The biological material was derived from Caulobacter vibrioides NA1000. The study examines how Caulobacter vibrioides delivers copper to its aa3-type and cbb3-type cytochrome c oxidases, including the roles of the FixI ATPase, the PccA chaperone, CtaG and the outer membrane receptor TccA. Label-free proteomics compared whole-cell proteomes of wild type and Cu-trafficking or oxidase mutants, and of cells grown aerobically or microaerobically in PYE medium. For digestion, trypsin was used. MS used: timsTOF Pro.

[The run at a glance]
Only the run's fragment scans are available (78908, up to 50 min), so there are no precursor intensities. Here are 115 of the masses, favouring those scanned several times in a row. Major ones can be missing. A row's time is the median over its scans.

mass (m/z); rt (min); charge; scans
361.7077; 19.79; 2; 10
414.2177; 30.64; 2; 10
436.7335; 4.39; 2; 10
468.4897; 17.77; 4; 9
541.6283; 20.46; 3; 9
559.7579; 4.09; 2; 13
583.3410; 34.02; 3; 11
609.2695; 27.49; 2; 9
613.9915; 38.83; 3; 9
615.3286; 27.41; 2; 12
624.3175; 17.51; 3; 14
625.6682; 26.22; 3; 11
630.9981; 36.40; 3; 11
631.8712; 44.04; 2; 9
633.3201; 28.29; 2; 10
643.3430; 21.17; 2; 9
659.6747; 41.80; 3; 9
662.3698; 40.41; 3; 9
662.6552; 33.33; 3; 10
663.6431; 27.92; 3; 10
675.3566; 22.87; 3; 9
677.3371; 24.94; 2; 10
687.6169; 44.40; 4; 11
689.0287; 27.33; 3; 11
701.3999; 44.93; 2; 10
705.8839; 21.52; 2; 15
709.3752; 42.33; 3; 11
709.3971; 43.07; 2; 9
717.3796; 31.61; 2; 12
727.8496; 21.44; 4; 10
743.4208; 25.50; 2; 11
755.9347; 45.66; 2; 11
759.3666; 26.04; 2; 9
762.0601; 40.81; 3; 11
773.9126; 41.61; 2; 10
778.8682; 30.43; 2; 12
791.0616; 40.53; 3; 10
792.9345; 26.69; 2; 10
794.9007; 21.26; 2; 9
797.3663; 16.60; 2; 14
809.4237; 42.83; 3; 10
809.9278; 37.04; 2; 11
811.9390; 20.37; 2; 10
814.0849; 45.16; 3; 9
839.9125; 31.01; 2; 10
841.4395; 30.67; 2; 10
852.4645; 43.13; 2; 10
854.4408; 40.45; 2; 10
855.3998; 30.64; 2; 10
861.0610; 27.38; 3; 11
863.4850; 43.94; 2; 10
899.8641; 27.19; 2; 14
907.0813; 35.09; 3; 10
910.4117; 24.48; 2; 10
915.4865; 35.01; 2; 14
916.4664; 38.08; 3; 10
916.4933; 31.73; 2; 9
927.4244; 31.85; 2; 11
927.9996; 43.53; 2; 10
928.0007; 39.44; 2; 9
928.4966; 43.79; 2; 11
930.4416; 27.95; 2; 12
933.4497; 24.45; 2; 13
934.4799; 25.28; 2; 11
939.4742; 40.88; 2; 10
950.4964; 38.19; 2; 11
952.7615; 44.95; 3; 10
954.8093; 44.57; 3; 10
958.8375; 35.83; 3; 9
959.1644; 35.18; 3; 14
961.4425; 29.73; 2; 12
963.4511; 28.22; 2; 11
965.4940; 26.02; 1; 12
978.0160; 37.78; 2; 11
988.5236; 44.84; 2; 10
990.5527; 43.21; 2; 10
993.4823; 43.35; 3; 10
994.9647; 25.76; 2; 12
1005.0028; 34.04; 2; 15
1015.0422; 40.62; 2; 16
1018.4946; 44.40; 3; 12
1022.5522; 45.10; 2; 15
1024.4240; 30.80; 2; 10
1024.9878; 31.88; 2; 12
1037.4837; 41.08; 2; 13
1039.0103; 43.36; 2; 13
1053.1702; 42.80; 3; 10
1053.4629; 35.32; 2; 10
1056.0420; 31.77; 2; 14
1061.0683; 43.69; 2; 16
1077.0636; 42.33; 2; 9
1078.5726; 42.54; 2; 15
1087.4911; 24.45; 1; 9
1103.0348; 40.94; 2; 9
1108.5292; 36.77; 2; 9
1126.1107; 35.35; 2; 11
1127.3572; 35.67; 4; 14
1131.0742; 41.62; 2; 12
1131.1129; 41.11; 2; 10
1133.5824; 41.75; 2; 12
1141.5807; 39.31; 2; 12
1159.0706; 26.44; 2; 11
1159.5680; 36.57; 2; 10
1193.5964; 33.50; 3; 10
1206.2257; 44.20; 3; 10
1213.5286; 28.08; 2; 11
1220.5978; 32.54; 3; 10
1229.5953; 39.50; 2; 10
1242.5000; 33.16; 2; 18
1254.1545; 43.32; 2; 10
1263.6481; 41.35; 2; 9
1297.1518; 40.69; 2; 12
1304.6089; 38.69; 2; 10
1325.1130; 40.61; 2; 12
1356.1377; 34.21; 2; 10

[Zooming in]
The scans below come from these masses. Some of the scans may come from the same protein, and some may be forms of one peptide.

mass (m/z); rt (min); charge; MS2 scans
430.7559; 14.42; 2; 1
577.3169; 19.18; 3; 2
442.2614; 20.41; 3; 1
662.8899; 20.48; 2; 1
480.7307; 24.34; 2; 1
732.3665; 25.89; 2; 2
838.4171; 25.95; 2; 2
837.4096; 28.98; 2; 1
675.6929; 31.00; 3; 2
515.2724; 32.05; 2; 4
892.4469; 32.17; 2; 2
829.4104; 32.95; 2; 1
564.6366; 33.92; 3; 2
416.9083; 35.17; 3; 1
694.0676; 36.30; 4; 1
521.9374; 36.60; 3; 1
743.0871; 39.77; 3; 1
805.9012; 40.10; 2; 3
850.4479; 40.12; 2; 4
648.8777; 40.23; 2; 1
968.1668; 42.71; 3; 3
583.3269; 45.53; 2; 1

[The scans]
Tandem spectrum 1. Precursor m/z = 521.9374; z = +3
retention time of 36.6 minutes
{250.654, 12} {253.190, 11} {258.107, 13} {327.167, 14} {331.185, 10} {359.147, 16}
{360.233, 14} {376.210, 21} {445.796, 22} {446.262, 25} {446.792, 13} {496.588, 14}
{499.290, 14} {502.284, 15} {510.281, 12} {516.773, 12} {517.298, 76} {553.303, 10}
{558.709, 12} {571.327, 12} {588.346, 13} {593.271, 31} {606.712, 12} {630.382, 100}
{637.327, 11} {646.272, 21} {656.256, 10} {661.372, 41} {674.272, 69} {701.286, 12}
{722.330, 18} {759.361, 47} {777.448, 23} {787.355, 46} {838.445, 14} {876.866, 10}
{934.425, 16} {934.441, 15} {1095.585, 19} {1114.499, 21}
Matched peaks: 258.107 internal AEG, 446.262 y4, 499.290 y5-H2O, 517.298 y5, 630.382 y6, 656.256 b6-H2O, 674.272 b6, 759.361 a7, 777.448 y7, 787.355 b7, 934.425 b8
What it could be:
- EREDSGLFLAEGLK, probability 90%
Source protein: 23S rRNA methyltransferase (CCNA_01245, A0A0H3C6W2)

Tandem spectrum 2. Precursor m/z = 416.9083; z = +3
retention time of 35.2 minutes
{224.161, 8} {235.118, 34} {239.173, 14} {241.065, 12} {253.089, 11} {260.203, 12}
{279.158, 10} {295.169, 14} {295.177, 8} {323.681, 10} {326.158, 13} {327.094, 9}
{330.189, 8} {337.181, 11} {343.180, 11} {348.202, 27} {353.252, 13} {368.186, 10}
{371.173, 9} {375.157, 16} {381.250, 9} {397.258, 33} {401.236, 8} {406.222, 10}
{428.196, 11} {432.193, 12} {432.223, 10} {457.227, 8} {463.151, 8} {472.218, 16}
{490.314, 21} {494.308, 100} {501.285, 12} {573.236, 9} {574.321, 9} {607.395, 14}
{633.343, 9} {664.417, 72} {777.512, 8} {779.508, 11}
Matched peaks: 348.202 internal LPH, 381.250 internal PIGL, 397.258 y3, 428.196 internal C(cam)PIG, 472.218 b4, 494.308 y4, 607.395 y5, 664.417 y6, 777.512 y7
What it could be:
- LTC(cam)PIGLPHLK, probability 99%
Source protein: Xanthine dehydrogenase accessory protein XdhC (CCNA_02700, A0A0H3C9S7)

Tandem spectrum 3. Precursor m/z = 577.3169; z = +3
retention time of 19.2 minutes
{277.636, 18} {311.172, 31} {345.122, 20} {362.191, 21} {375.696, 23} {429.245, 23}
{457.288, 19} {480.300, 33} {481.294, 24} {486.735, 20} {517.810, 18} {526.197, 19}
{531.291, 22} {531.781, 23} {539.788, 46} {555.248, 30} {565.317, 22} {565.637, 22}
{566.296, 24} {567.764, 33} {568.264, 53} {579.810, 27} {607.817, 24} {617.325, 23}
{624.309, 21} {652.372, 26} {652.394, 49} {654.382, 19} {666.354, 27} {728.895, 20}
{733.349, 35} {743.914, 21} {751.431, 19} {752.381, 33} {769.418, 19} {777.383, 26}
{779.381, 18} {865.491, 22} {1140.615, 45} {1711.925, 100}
Matched peaks: 277.636 b5-H2O^2, 375.696 b7-H2O^2, 480.300 y4, 539.788 b10^2, 555.248 b5-NH3, 617.325 b12-NH3^2, 652.372 y6, 865.491 y8
What it could be:
- QTGERPVPVNTAPVHK, probability 60%
Source protein: Methyltransferase (CCNA_00554, A0A0H3C5R0), if the peptide is right

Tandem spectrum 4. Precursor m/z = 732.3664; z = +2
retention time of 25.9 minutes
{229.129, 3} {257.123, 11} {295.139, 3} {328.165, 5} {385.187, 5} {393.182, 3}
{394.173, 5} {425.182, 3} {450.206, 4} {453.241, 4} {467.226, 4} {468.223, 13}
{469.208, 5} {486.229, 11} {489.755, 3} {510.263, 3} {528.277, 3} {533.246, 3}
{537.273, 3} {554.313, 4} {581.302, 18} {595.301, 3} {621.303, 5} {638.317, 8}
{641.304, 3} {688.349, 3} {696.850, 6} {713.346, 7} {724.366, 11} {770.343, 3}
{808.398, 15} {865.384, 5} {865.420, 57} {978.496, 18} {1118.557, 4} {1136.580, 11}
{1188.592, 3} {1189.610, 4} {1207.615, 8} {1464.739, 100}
Matched peaks: 229.129 a3, 257.123 b3, 328.165 b4, 385.187 b5, 450.206 y3-NH3, 467.226 y3, 468.223 b6-H2O, 469.208 b6-NH3, 486.229 b6, 489.755 y9^2, 581.302 b7-H2O, 595.301 y12-H2O^2, 638.317 b8-H2O, 696.850 y14^2, 713.346 b9, 808.398 y7, 865.420 y8, 978.496 y9, 1118.557 y11-H2O, 1136.580 y11, 1189.610 y12-H2O, 1207.615 y12
What it could be:
- AGQAGTIGGGNLEYR, probability 99%
Source protein: Xanthine dehydrogenase accessory protein XdhC (CCNA_02700, A0A0H3C9S7)

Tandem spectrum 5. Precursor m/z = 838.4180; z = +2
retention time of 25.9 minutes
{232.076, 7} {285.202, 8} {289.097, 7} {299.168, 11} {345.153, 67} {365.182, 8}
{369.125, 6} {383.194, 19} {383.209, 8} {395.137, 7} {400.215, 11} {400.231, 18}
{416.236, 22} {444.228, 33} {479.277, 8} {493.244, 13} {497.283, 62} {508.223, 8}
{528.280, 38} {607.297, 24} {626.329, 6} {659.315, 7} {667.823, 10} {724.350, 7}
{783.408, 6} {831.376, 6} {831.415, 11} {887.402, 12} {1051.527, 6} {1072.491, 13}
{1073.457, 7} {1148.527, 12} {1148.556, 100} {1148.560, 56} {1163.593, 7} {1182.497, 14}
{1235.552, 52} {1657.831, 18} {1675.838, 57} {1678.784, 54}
Matched peaks: 299.168 b3, 383.194 b4-NH3, 400.215 b4, 528.280 b5, 1148.560 y11, 1675.838 prec
What it could be:
- QGITQPPGDTAYNVSK, probability 60%
Source protein: Short chain dehydrogenase (CCNA_03799, A0A0H3CG21), if the peptide is right

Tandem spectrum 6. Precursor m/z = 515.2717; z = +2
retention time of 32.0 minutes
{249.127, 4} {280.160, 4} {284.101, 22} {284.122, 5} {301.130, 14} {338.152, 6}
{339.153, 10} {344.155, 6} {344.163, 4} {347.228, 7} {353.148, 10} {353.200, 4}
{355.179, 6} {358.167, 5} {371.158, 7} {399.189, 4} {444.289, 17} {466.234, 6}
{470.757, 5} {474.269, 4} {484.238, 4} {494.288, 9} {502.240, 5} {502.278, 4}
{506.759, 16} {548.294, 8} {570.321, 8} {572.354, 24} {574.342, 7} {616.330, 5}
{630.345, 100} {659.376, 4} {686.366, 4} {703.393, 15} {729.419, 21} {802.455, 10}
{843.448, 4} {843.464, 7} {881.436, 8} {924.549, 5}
Matched peaks: 284.101 b2-NH3, 284.122 internal PAD, 301.130 b2, 347.228 y3, 371.158 internal PADS, 484.238 internal PADSL, 506.759 prec-NH3^2, 630.345 y6, 729.419 y7, 843.464 y8
What it could be:
- WNVPADSLK, probability 99%
Source protein: Membrane-bound aldehyde dehydrogenase, large subunit (CCNA_02352, A0A0H3CA84)

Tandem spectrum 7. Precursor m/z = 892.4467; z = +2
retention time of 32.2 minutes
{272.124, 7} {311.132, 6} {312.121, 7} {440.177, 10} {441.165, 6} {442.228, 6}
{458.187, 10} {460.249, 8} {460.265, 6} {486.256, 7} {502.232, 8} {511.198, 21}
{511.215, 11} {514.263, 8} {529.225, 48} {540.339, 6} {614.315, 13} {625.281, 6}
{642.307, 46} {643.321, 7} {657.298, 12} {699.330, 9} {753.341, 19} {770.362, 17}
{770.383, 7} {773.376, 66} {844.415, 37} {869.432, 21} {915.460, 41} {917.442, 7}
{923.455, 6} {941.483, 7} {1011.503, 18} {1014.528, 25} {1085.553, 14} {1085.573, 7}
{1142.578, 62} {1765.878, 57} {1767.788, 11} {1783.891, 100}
Matched peaks: 272.124 internal AEA, 311.132 b3-H2O, 312.121 b3-NH3, 440.177 b4-H2O, 441.165 b4-NH3, 458.187 b4, 460.249 y4, 511.215 b5-H2O, 529.225 b5, 614.315 a6, 625.281 b6-NH3, 642.307 b6, 699.330 b7, 753.341 b8-NH3, 770.362 b8, 773.376 y7, 844.415 y8, 869.432 b9, 915.460 y9, 923.455 b10-NH3, 1011.503 b11, 1014.528 y10, 1085.553 y11, 1142.578 y12
What it could be:
- QEAEAIGAVAAPTDVADR, probability 99%
Source protein: Short chain dehydrogenase (CCNA_03799, A0A0H3CG21)

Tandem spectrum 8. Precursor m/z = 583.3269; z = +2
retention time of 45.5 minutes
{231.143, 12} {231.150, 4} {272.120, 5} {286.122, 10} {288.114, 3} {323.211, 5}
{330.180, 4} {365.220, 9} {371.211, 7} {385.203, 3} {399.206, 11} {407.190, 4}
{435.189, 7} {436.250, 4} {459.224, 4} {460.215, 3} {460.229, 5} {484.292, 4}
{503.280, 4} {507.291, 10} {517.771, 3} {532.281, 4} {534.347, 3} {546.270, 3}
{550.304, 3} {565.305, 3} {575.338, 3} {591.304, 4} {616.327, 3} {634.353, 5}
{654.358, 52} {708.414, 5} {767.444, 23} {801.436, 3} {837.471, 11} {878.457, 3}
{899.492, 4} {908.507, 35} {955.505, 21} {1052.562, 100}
Matched peaks: 286.122 internal PGM, 365.220 y3, 371.211 a4, 399.206 b4, 436.250 y4, 507.291 y5, 654.358 y6, 767.444 y7, 801.436 b8, 955.505 y9, 1052.562 y10
What it could be:
- LPGMLFAAFAK, probability 99%
Source protein: Membrane-bound aldehyde dehydrogenase, large subunit (CCNA_02352, A0A0H3CA84)

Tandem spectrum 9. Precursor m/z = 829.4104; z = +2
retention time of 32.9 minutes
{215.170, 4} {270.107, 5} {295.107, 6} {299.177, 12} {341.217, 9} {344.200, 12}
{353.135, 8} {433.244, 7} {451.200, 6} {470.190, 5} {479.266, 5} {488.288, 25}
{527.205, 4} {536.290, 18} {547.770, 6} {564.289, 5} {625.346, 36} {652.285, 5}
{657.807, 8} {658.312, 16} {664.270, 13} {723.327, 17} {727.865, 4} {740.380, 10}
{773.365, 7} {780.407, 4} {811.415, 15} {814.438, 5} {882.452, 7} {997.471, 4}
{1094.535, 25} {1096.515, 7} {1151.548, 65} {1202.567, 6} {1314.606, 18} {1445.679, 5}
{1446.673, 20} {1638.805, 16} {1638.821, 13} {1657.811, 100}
Matched peaks: 270.107 internal GPD, 344.200 b3, 451.200 internal VMYG, 470.190 internal PDAAD, 488.288 y4, 536.290 a5, 547.770 y10^2, 564.289 b5, 625.346 y5, 657.807 y12^2, 723.327 y13^2, 740.380 y6, 811.415 y7, 882.452 y8, 997.471 y9, 1094.535 y10, 1151.548 y11, 1314.606 y12, 1445.679 y13, 1657.811 prec
What it could be:
- IVMYGPDAADHPMLK, probability 99%
Source protein: 23S rRNA methyltransferase (CCNA_01245, A0A0H3C6W2)

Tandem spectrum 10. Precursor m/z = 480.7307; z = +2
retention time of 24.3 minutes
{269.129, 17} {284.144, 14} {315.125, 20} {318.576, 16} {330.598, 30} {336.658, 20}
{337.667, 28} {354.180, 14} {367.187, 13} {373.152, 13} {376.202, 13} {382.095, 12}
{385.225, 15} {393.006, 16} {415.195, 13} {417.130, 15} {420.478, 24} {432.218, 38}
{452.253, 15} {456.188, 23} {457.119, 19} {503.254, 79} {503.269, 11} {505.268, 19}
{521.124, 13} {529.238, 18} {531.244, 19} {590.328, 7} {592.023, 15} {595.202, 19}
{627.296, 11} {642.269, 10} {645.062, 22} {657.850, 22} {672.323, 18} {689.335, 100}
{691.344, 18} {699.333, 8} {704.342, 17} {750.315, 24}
Matched peaks: 336.658 y6-NH3^2, 415.195 y4-NH3, 432.218 y4, 503.254 y5, 529.238 b5, 689.335 y6
What it could be:
- DGVWAGAER, probability 90%
Source protein: Methyltransferase (CCNA_00554, A0A0H3C5R0)

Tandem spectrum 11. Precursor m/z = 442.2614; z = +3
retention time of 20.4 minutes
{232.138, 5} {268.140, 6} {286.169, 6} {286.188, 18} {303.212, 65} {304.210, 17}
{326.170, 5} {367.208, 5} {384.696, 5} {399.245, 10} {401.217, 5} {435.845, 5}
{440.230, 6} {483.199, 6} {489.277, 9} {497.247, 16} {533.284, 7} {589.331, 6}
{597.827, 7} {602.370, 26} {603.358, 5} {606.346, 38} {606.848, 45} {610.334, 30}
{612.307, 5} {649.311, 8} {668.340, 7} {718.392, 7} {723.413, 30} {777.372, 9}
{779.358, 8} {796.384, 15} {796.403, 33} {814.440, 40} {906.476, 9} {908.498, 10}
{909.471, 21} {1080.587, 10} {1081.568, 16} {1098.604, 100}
Matched peaks: 286.188 y2-NH3, 303.212 y2, 326.170 internal PDL, 401.217 y3-NH3, 489.277 y4, 497.247 internal QRPD, 597.827 y10-NH3^2, 606.346 y10^2, 606.848 y10^2 13C, 723.413 b6, 814.440 y7, 1080.587 y9-H2O, 1081.568 y9-NH3, 1098.604 y9
What it could be:
- LIQRPDLADKR, probability 99%
Source protein: HEAT repeat domain-containing protein (CCNA_02636, A0A0H3CB19)

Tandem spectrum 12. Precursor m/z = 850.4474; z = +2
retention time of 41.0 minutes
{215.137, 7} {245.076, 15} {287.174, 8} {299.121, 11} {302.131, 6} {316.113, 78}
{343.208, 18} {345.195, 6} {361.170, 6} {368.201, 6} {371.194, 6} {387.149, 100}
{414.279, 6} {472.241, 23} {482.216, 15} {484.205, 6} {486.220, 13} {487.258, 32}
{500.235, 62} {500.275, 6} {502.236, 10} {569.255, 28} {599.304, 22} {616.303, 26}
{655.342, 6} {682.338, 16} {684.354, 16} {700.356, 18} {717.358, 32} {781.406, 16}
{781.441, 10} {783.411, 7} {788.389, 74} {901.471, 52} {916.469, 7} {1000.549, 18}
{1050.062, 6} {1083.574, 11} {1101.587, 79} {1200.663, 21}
Matched peaks: 245.076 b2, 316.113 b3, 343.208 y3, 387.149 b4, 472.241 a5, 487.258 y5, 500.235 b5, 599.304 b6, 616.303 y6, 682.338 b7-H2O, 700.356 b7, 717.358 y7, 781.406 b8-H2O, 788.389 y8, 901.471 y9, 1000.549 y10, 1083.574 y11-H2O, 1101.587 y11, 1200.663 y12
What it could be:
- DEAALVTVLATEGSAPR, probability 99%
Source protein: Xanthine dehydrogenase accessory protein XdhC (CCNA_02700, A0A0H3C9S7)

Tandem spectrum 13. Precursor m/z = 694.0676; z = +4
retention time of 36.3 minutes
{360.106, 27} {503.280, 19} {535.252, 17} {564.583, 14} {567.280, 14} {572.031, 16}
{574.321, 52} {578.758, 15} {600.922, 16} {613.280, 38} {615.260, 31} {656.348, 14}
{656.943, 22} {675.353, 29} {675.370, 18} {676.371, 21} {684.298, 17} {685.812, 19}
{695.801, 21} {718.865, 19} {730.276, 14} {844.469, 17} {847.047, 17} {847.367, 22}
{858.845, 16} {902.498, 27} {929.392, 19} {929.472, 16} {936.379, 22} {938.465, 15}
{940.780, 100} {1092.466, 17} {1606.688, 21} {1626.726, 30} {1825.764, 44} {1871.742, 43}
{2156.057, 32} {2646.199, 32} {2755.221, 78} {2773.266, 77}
Matched peaks: 360.106 b3, 503.280 y5, 574.321 y6, 675.370 y7, 718.865 y14^2, 858.845 b14-H2O^2, 902.498 y9, 936.379 b15^2, 1871.742 b15
What it could be:
- EDDMQHDFYRPGGWHNLTAGLDAK, probability 90%
Source protein: Membrane-bound aldehyde dehydrogenase, large subunit (CCNA_02352, A0A0H3CA84)

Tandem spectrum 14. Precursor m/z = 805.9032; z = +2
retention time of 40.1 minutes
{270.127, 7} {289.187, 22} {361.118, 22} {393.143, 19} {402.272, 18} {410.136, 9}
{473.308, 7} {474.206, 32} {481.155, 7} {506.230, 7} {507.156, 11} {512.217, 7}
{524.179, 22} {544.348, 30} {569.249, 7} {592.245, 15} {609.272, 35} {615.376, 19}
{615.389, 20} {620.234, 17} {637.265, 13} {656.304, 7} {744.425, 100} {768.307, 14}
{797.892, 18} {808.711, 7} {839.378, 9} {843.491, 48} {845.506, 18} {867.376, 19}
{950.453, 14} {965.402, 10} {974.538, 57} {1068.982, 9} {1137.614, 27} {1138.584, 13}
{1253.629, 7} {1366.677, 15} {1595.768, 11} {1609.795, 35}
Matched peaks: 289.187 y3, 361.118 internal MND, 393.143 internal NDY, 402.272 y4, 410.136 internal DYM, 473.308 y5, 474.206 b4, 524.179 internal MNDY, 544.348 y6, 609.272 a5, 615.376 y7, 620.234 b5-NH3, 637.265 b5, 744.425 y8, 768.307 b6, 839.378 a7, 843.491 y9, 867.376 b7, 974.538 y10, 1137.614 y11, 1366.677 y13
What it could be:
- LMNDYMVEAAAIAAK, probability 99%
Source protein: Membrane-bound aldehyde dehydrogenase, large subunit (CCNA_02352, A0A0H3CA84)

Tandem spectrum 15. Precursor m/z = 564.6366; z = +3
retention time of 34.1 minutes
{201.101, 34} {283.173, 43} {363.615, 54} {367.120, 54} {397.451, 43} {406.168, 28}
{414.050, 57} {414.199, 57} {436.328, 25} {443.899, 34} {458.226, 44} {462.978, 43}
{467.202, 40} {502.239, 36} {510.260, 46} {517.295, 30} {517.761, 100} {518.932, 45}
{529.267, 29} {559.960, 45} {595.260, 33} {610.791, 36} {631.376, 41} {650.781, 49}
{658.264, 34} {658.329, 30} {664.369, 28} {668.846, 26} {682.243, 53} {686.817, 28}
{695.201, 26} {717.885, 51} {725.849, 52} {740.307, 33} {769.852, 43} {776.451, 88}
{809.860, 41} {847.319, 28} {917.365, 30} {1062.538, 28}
Matched peaks: 458.226 b8^2, 517.295 y5, 717.885 y13^2, 1062.538 b9
What it could be:
- KEREDSGLFLAEGLK, probability 90%
Source protein: 23S rRNA methyltransferase (CCNA_01245, A0A0H3C6W2)

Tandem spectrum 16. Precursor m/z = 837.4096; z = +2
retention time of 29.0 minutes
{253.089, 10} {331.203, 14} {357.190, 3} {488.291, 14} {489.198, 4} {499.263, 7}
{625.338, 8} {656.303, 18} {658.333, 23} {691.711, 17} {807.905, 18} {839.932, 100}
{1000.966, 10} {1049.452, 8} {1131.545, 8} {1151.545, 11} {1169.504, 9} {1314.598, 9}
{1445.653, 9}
Relative to scan 9, this peptide measures about 16.00 Da heavier. Recurring here: that scan's y4, y5, y11 and y12.
Matched peaks: 488.291 y4, 625.338 y5, 1049.452 b10, 1151.545 y11, 1314.598 y12
What it could be:
- IVM(ox)YGPDAADHPMLK, probability 90%
Source protein: 23S rRNA methyltransferase (CCNA_01245, A0A0H3C6W2)

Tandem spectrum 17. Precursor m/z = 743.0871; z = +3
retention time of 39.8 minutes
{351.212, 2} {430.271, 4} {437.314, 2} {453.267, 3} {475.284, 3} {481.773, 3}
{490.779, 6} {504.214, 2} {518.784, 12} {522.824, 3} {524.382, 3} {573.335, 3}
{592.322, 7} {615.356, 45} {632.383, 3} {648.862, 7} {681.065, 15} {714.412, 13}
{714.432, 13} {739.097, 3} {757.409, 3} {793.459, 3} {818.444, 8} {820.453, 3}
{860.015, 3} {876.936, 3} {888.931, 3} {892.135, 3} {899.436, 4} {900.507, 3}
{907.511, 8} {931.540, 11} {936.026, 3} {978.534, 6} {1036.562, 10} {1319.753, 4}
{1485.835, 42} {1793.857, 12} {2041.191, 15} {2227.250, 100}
Matched peaks: 351.212 internal PRP, 430.271 y4, 437.314 internal PLLL, 518.784 y11^2, 522.824 b10^2, 592.322 y12^2, 615.356 y6, 648.862 y13^2, 681.065 y20^3, 714.432 y7, 757.409 b15^2, 818.444 b8, 931.540 b9, 1036.562 y11, 1319.753 b13, 2041.191 y20, 2227.250 prec
What it could be:
- ADAPRPPLLLFGAGHVGQAIAR, probability 90%
Source protein: Xanthine dehydrogenase accessory protein XdhC (CCNA_02700, A0A0H3C9S7)

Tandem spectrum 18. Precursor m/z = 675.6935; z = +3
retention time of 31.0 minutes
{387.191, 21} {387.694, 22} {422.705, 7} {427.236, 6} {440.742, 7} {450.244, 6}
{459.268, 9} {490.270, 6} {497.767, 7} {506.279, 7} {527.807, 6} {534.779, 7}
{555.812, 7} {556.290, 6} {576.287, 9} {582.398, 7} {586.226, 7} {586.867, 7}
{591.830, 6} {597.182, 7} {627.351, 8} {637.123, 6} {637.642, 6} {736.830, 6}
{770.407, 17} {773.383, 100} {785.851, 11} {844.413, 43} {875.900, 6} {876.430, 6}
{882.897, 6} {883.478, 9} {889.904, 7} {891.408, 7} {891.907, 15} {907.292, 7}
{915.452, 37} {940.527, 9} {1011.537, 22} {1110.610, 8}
Compared with scan 7, the neutral mass is about 241.18 Da heavier. Recurring here: that scan's y7, y8 and y9. Shifted by that mass: that scan's b5 to 770.407 (b7 here), b6 to 883.478 (b8 here), b7 to 940.527 (b9 here), b8 to 1011.537 (b10 here), b9 to 1110.610 (b11 here).
Matched peaks: 387.191 y7^2, 422.705 y8^2, 497.767 b10-NH3^2, 506.279 b10^2, 534.779 y11-NH3^2, 555.812 b11^2, 770.407 b7, 773.383 y7, 844.413 y8, 883.478 b8, 915.452 y9, 940.527 b9, 1011.537 b10, 1110.610 b11
What it could be:
- LKQEAEAIGAVAAPTDVADR, probability 90%
Source protein: Short chain dehydrogenase (CCNA_03799, A0A0H3CG21)

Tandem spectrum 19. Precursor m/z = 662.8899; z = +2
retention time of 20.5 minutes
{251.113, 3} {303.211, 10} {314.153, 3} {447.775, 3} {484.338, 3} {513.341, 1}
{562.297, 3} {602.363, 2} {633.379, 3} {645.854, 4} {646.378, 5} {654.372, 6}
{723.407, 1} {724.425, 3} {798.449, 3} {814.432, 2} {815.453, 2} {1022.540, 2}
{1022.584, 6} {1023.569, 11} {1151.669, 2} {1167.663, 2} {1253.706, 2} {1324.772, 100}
Same neutral mass as scan 11, in a different charge state and at about the same time. Recurring here: that scan's b6, y2 and y7.
Matched peaks: 303.211 y2, 602.363 y5, 654.372 prec-NH3^2, 723.407 b6, 814.432 y7, 1324.772 prec
What it could be:
- LIQRPDLADKR, probability 90%
Source protein: HEAT repeat domain-containing protein (CCNA_02636, A0A0H3CB19)

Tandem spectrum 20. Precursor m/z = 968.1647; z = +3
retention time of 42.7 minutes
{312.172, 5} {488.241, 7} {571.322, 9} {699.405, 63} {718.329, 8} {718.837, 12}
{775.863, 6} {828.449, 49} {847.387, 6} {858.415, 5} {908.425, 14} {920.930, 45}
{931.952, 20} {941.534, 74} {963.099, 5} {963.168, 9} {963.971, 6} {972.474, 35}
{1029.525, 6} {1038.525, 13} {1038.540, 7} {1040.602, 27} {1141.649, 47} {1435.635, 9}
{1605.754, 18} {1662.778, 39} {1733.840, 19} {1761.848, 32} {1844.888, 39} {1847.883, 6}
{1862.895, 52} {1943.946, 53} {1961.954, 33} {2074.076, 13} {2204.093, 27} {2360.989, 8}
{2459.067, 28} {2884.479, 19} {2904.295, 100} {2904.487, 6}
Matched peaks: 571.322 y11^2, 699.405 y7, 718.329 b12^2, 718.837 b12^2 13C, 828.449 y8, 908.425 b7, 931.952 b17^2, 941.534 y9, 972.474 b18-H2O^2, 1040.602 y10, 1141.649 y11, 1605.754 b14, 1662.778 b15, 1761.848 b16, 1844.888 b17-H2O, 1862.895 b17, 1943.946 b18-H2O, 1961.954 b18, 2204.093 b20
What it could be:
- LSWYDSRPETAEIGGVTVLEPAELAAK, probability 90%
Source protein: Xanthine dehydrogenase accessory protein XdhC (CCNA_02700, A0A0H3C9S7)

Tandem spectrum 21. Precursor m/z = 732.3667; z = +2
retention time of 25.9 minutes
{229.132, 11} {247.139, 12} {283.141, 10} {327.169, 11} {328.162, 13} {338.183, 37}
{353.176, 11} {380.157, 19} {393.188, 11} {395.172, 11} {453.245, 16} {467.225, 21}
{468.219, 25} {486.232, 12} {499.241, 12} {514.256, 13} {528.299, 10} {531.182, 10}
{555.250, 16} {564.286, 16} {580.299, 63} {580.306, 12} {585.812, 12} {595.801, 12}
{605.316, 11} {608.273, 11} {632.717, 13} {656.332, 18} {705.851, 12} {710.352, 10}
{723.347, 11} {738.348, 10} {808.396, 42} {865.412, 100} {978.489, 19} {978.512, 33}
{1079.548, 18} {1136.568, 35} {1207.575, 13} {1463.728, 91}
Same precursor as scan 4 and at about the same time. Recurring here: scan 4's b4, b6, y3, y7, y8 and y11.
Matched peaks: 229.132 a3, 328.162 b4, 338.183 y2, 467.225 y3, 468.219 b6-H2O, 486.232 b6, 580.306 y4, 595.801 y12-NH3^2, 656.332 b8, 808.396 y7, 865.412 y8, 1079.548 y10, 1136.568 y11, 1463.728 prec
What it could be:
- AGQAGTIGGGNLEYR, probability 99%
Source protein: Xanthine dehydrogenase accessory protein XdhC (CCNA_02700, A0A0H3C9S7)

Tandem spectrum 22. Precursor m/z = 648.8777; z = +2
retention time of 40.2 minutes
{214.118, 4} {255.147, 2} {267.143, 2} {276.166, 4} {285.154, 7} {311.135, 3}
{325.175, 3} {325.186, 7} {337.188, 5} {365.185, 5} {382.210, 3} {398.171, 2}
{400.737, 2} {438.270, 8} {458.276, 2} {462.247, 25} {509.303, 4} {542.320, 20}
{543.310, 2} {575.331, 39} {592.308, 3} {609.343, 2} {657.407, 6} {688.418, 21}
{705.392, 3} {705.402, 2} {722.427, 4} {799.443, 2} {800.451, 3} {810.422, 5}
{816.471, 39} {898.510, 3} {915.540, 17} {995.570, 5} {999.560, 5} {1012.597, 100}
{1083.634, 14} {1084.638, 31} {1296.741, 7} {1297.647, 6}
Matched peaks: 214.118 b2, 267.143 b3-H2O, 276.166 y2, 285.154 b3, 325.186 internal PVQ, 365.185 b4-NH3, 382.210 b4, 438.270 internal PVQL, 458.276 y7^2, 462.247 y3, 542.320 y9^2, 575.331 y4, 592.308 b6-NH3, 609.343 b6, 688.418 y5, 705.392 b7-NH3, 722.427 b7, 799.443 y6-NH3, 816.471 y6, 898.510 y7-NH3, 915.540 y7, 995.570 y8-NH3, 1012.597 y8, 1083.634 y9, 1296.741 prec
What it could be:
- VNAPVQLIWTR, probability 99%
Source protein: Membrane-bound aldehyde dehydrogenase, large subunit (CCNA_02352, A0A0H3CA84)

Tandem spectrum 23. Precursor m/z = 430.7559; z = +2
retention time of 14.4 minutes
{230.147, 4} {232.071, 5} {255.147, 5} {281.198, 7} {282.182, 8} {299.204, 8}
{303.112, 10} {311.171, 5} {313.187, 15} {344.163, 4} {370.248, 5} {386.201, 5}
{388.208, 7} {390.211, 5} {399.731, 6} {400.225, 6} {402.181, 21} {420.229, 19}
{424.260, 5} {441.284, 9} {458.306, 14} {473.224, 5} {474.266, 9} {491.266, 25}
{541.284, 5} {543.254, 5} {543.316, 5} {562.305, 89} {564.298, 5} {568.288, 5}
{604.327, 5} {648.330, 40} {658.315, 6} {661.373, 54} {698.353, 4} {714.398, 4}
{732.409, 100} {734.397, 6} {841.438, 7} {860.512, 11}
Matched peaks: 281.198 b3-H2O, 282.182 b3-NH3, 299.204 b3, 303.112 internal AAC(cam), 313.187 internal AVAA, 370.248 b4, 402.181 internal VAAC(cam), 420.229 y3, 424.260 b5-NH3, 441.284 b5, 491.266 y4, 562.305 y5, 661.373 y6, 714.398 b7, 732.409 y7
What it could be:
- KAVAAC(cam)LK, probability 99%
Source protein: 23S rRNA methyltransferase (CCNA_01245, A0A0H3C6W2)

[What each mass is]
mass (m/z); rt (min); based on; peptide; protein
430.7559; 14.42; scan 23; KAVAAC(cam)LK; 23S rRNA methyltransferase (A0A0H3C6W2)
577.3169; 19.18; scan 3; QTGERPVPVNTAPVHK (uncertain); Methyltransferase (A0A0H3C5R0), if the peptide is right
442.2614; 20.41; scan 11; LIQRPDLADKR; HEAT repeat domain-containing protein (A0A0H3CB19)
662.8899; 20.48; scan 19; LIQRPDLADKR; HEAT repeat domain-containing protein (A0A0H3CB19)
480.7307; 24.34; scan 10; DGVWAGAER; Methyltransferase (A0A0H3C5R0)
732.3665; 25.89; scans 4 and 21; AGQAGTIGGGNLEYR; Xanthine dehydrogenase accessory protein XdhC (A0A0H3C9S7)
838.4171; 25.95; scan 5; QGITQPPGDTAYNVSK (uncertain); Short chain dehydrogenase (A0A0H3CG21), if the peptide is right
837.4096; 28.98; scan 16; IVM(ox)YGPDAADHPMLK; 23S rRNA methyltransferase (A0A0H3C6W2)
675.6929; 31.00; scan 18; LKQEAEAIGAVAAPTDVADR; Short chain dehydrogenase (A0A0H3CG21)
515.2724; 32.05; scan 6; WNVPADSLK; Membrane-bound aldehyde dehydrogenase, large subunit (A0A0H3CA84)
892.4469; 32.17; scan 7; QEAEAIGAVAAPTDVADR; Short chain dehydrogenase (A0A0H3CG21)
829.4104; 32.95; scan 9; IVMYGPDAADHPMLK; 23S rRNA methyltransferase (A0A0H3C6W2)
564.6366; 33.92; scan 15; KEREDSGLFLAEGLK; 23S rRNA methyltransferase (A0A0H3C6W2)
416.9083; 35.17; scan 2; LTC(cam)PIGLPHLK; Xanthine dehydrogenase accessory protein XdhC (A0A0H3C9S7)
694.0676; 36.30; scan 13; EDDMQHDFYRPGGWHNLTAGLDAK; Membrane-bound aldehyde dehydrogenase, large subunit (A0A0H3CA84)
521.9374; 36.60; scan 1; EREDSGLFLAEGLK; 23S rRNA methyltransferase (A0A0H3C6W2)
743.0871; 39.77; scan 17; ADAPRPPLLLFGAGHVGQAIAR; Xanthine dehydrogenase accessory protein XdhC (A0A0H3C9S7)
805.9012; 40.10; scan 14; LMNDYMVEAAAIAAK; Membrane-bound aldehyde dehydrogenase, large subunit (A0A0H3CA84)
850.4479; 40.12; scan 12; DEAALVTVLATEGSAPR; Xanthine dehydrogenase accessory protein XdhC (A0A0H3C9S7)
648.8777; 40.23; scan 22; VNAPVQLIWTR; Membrane-bound aldehyde dehydrogenase, large subunit (A0A0H3CA84)
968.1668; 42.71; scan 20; LSWYDSRPETAEIGGVTVLEPAELAAK; Xanthine dehydrogenase accessory protein XdhC (A0A0H3C9S7)
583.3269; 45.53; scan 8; LPGMLFAAFAK; Membrane-bound aldehyde dehydrogenase, large subunit (A0A0H3CA84)

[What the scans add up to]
- Scans 1, 9, 15, 16 and 23: 4 peptides of 23S rRNA methyltransferase (CCNA_01245, A0A0H3C6W2). These scans cover residues 24-38 and 52-74 of its 263 residues.
- Scans 2, 4, 12, 17, 20 and 21: 5 peptides of Xanthine dehydrogenase accessory protein XdhC (CCNA_02700, A0A0H3C9S7). These scans cover residues 17-33, 44-58, 173-194, 203-229 and 294-304 of its 338 residues.
- Scans 6, 8, 13, 14 and 22: 5 peptides of Membrane-bound aldehyde dehydrogenase, large subunit (CCNA_02352, A0A0H3CA84). These scans cover residues 136-144, 215-225 and 403-452 of its 724 residues.
- Scans 7 and 18: 2 peptides of Short chain dehydrogenase (CCNA_03799, A0A0H3CG21). These scans cover residues 75-94 of its 307 residues. Scan 5 may belong here too.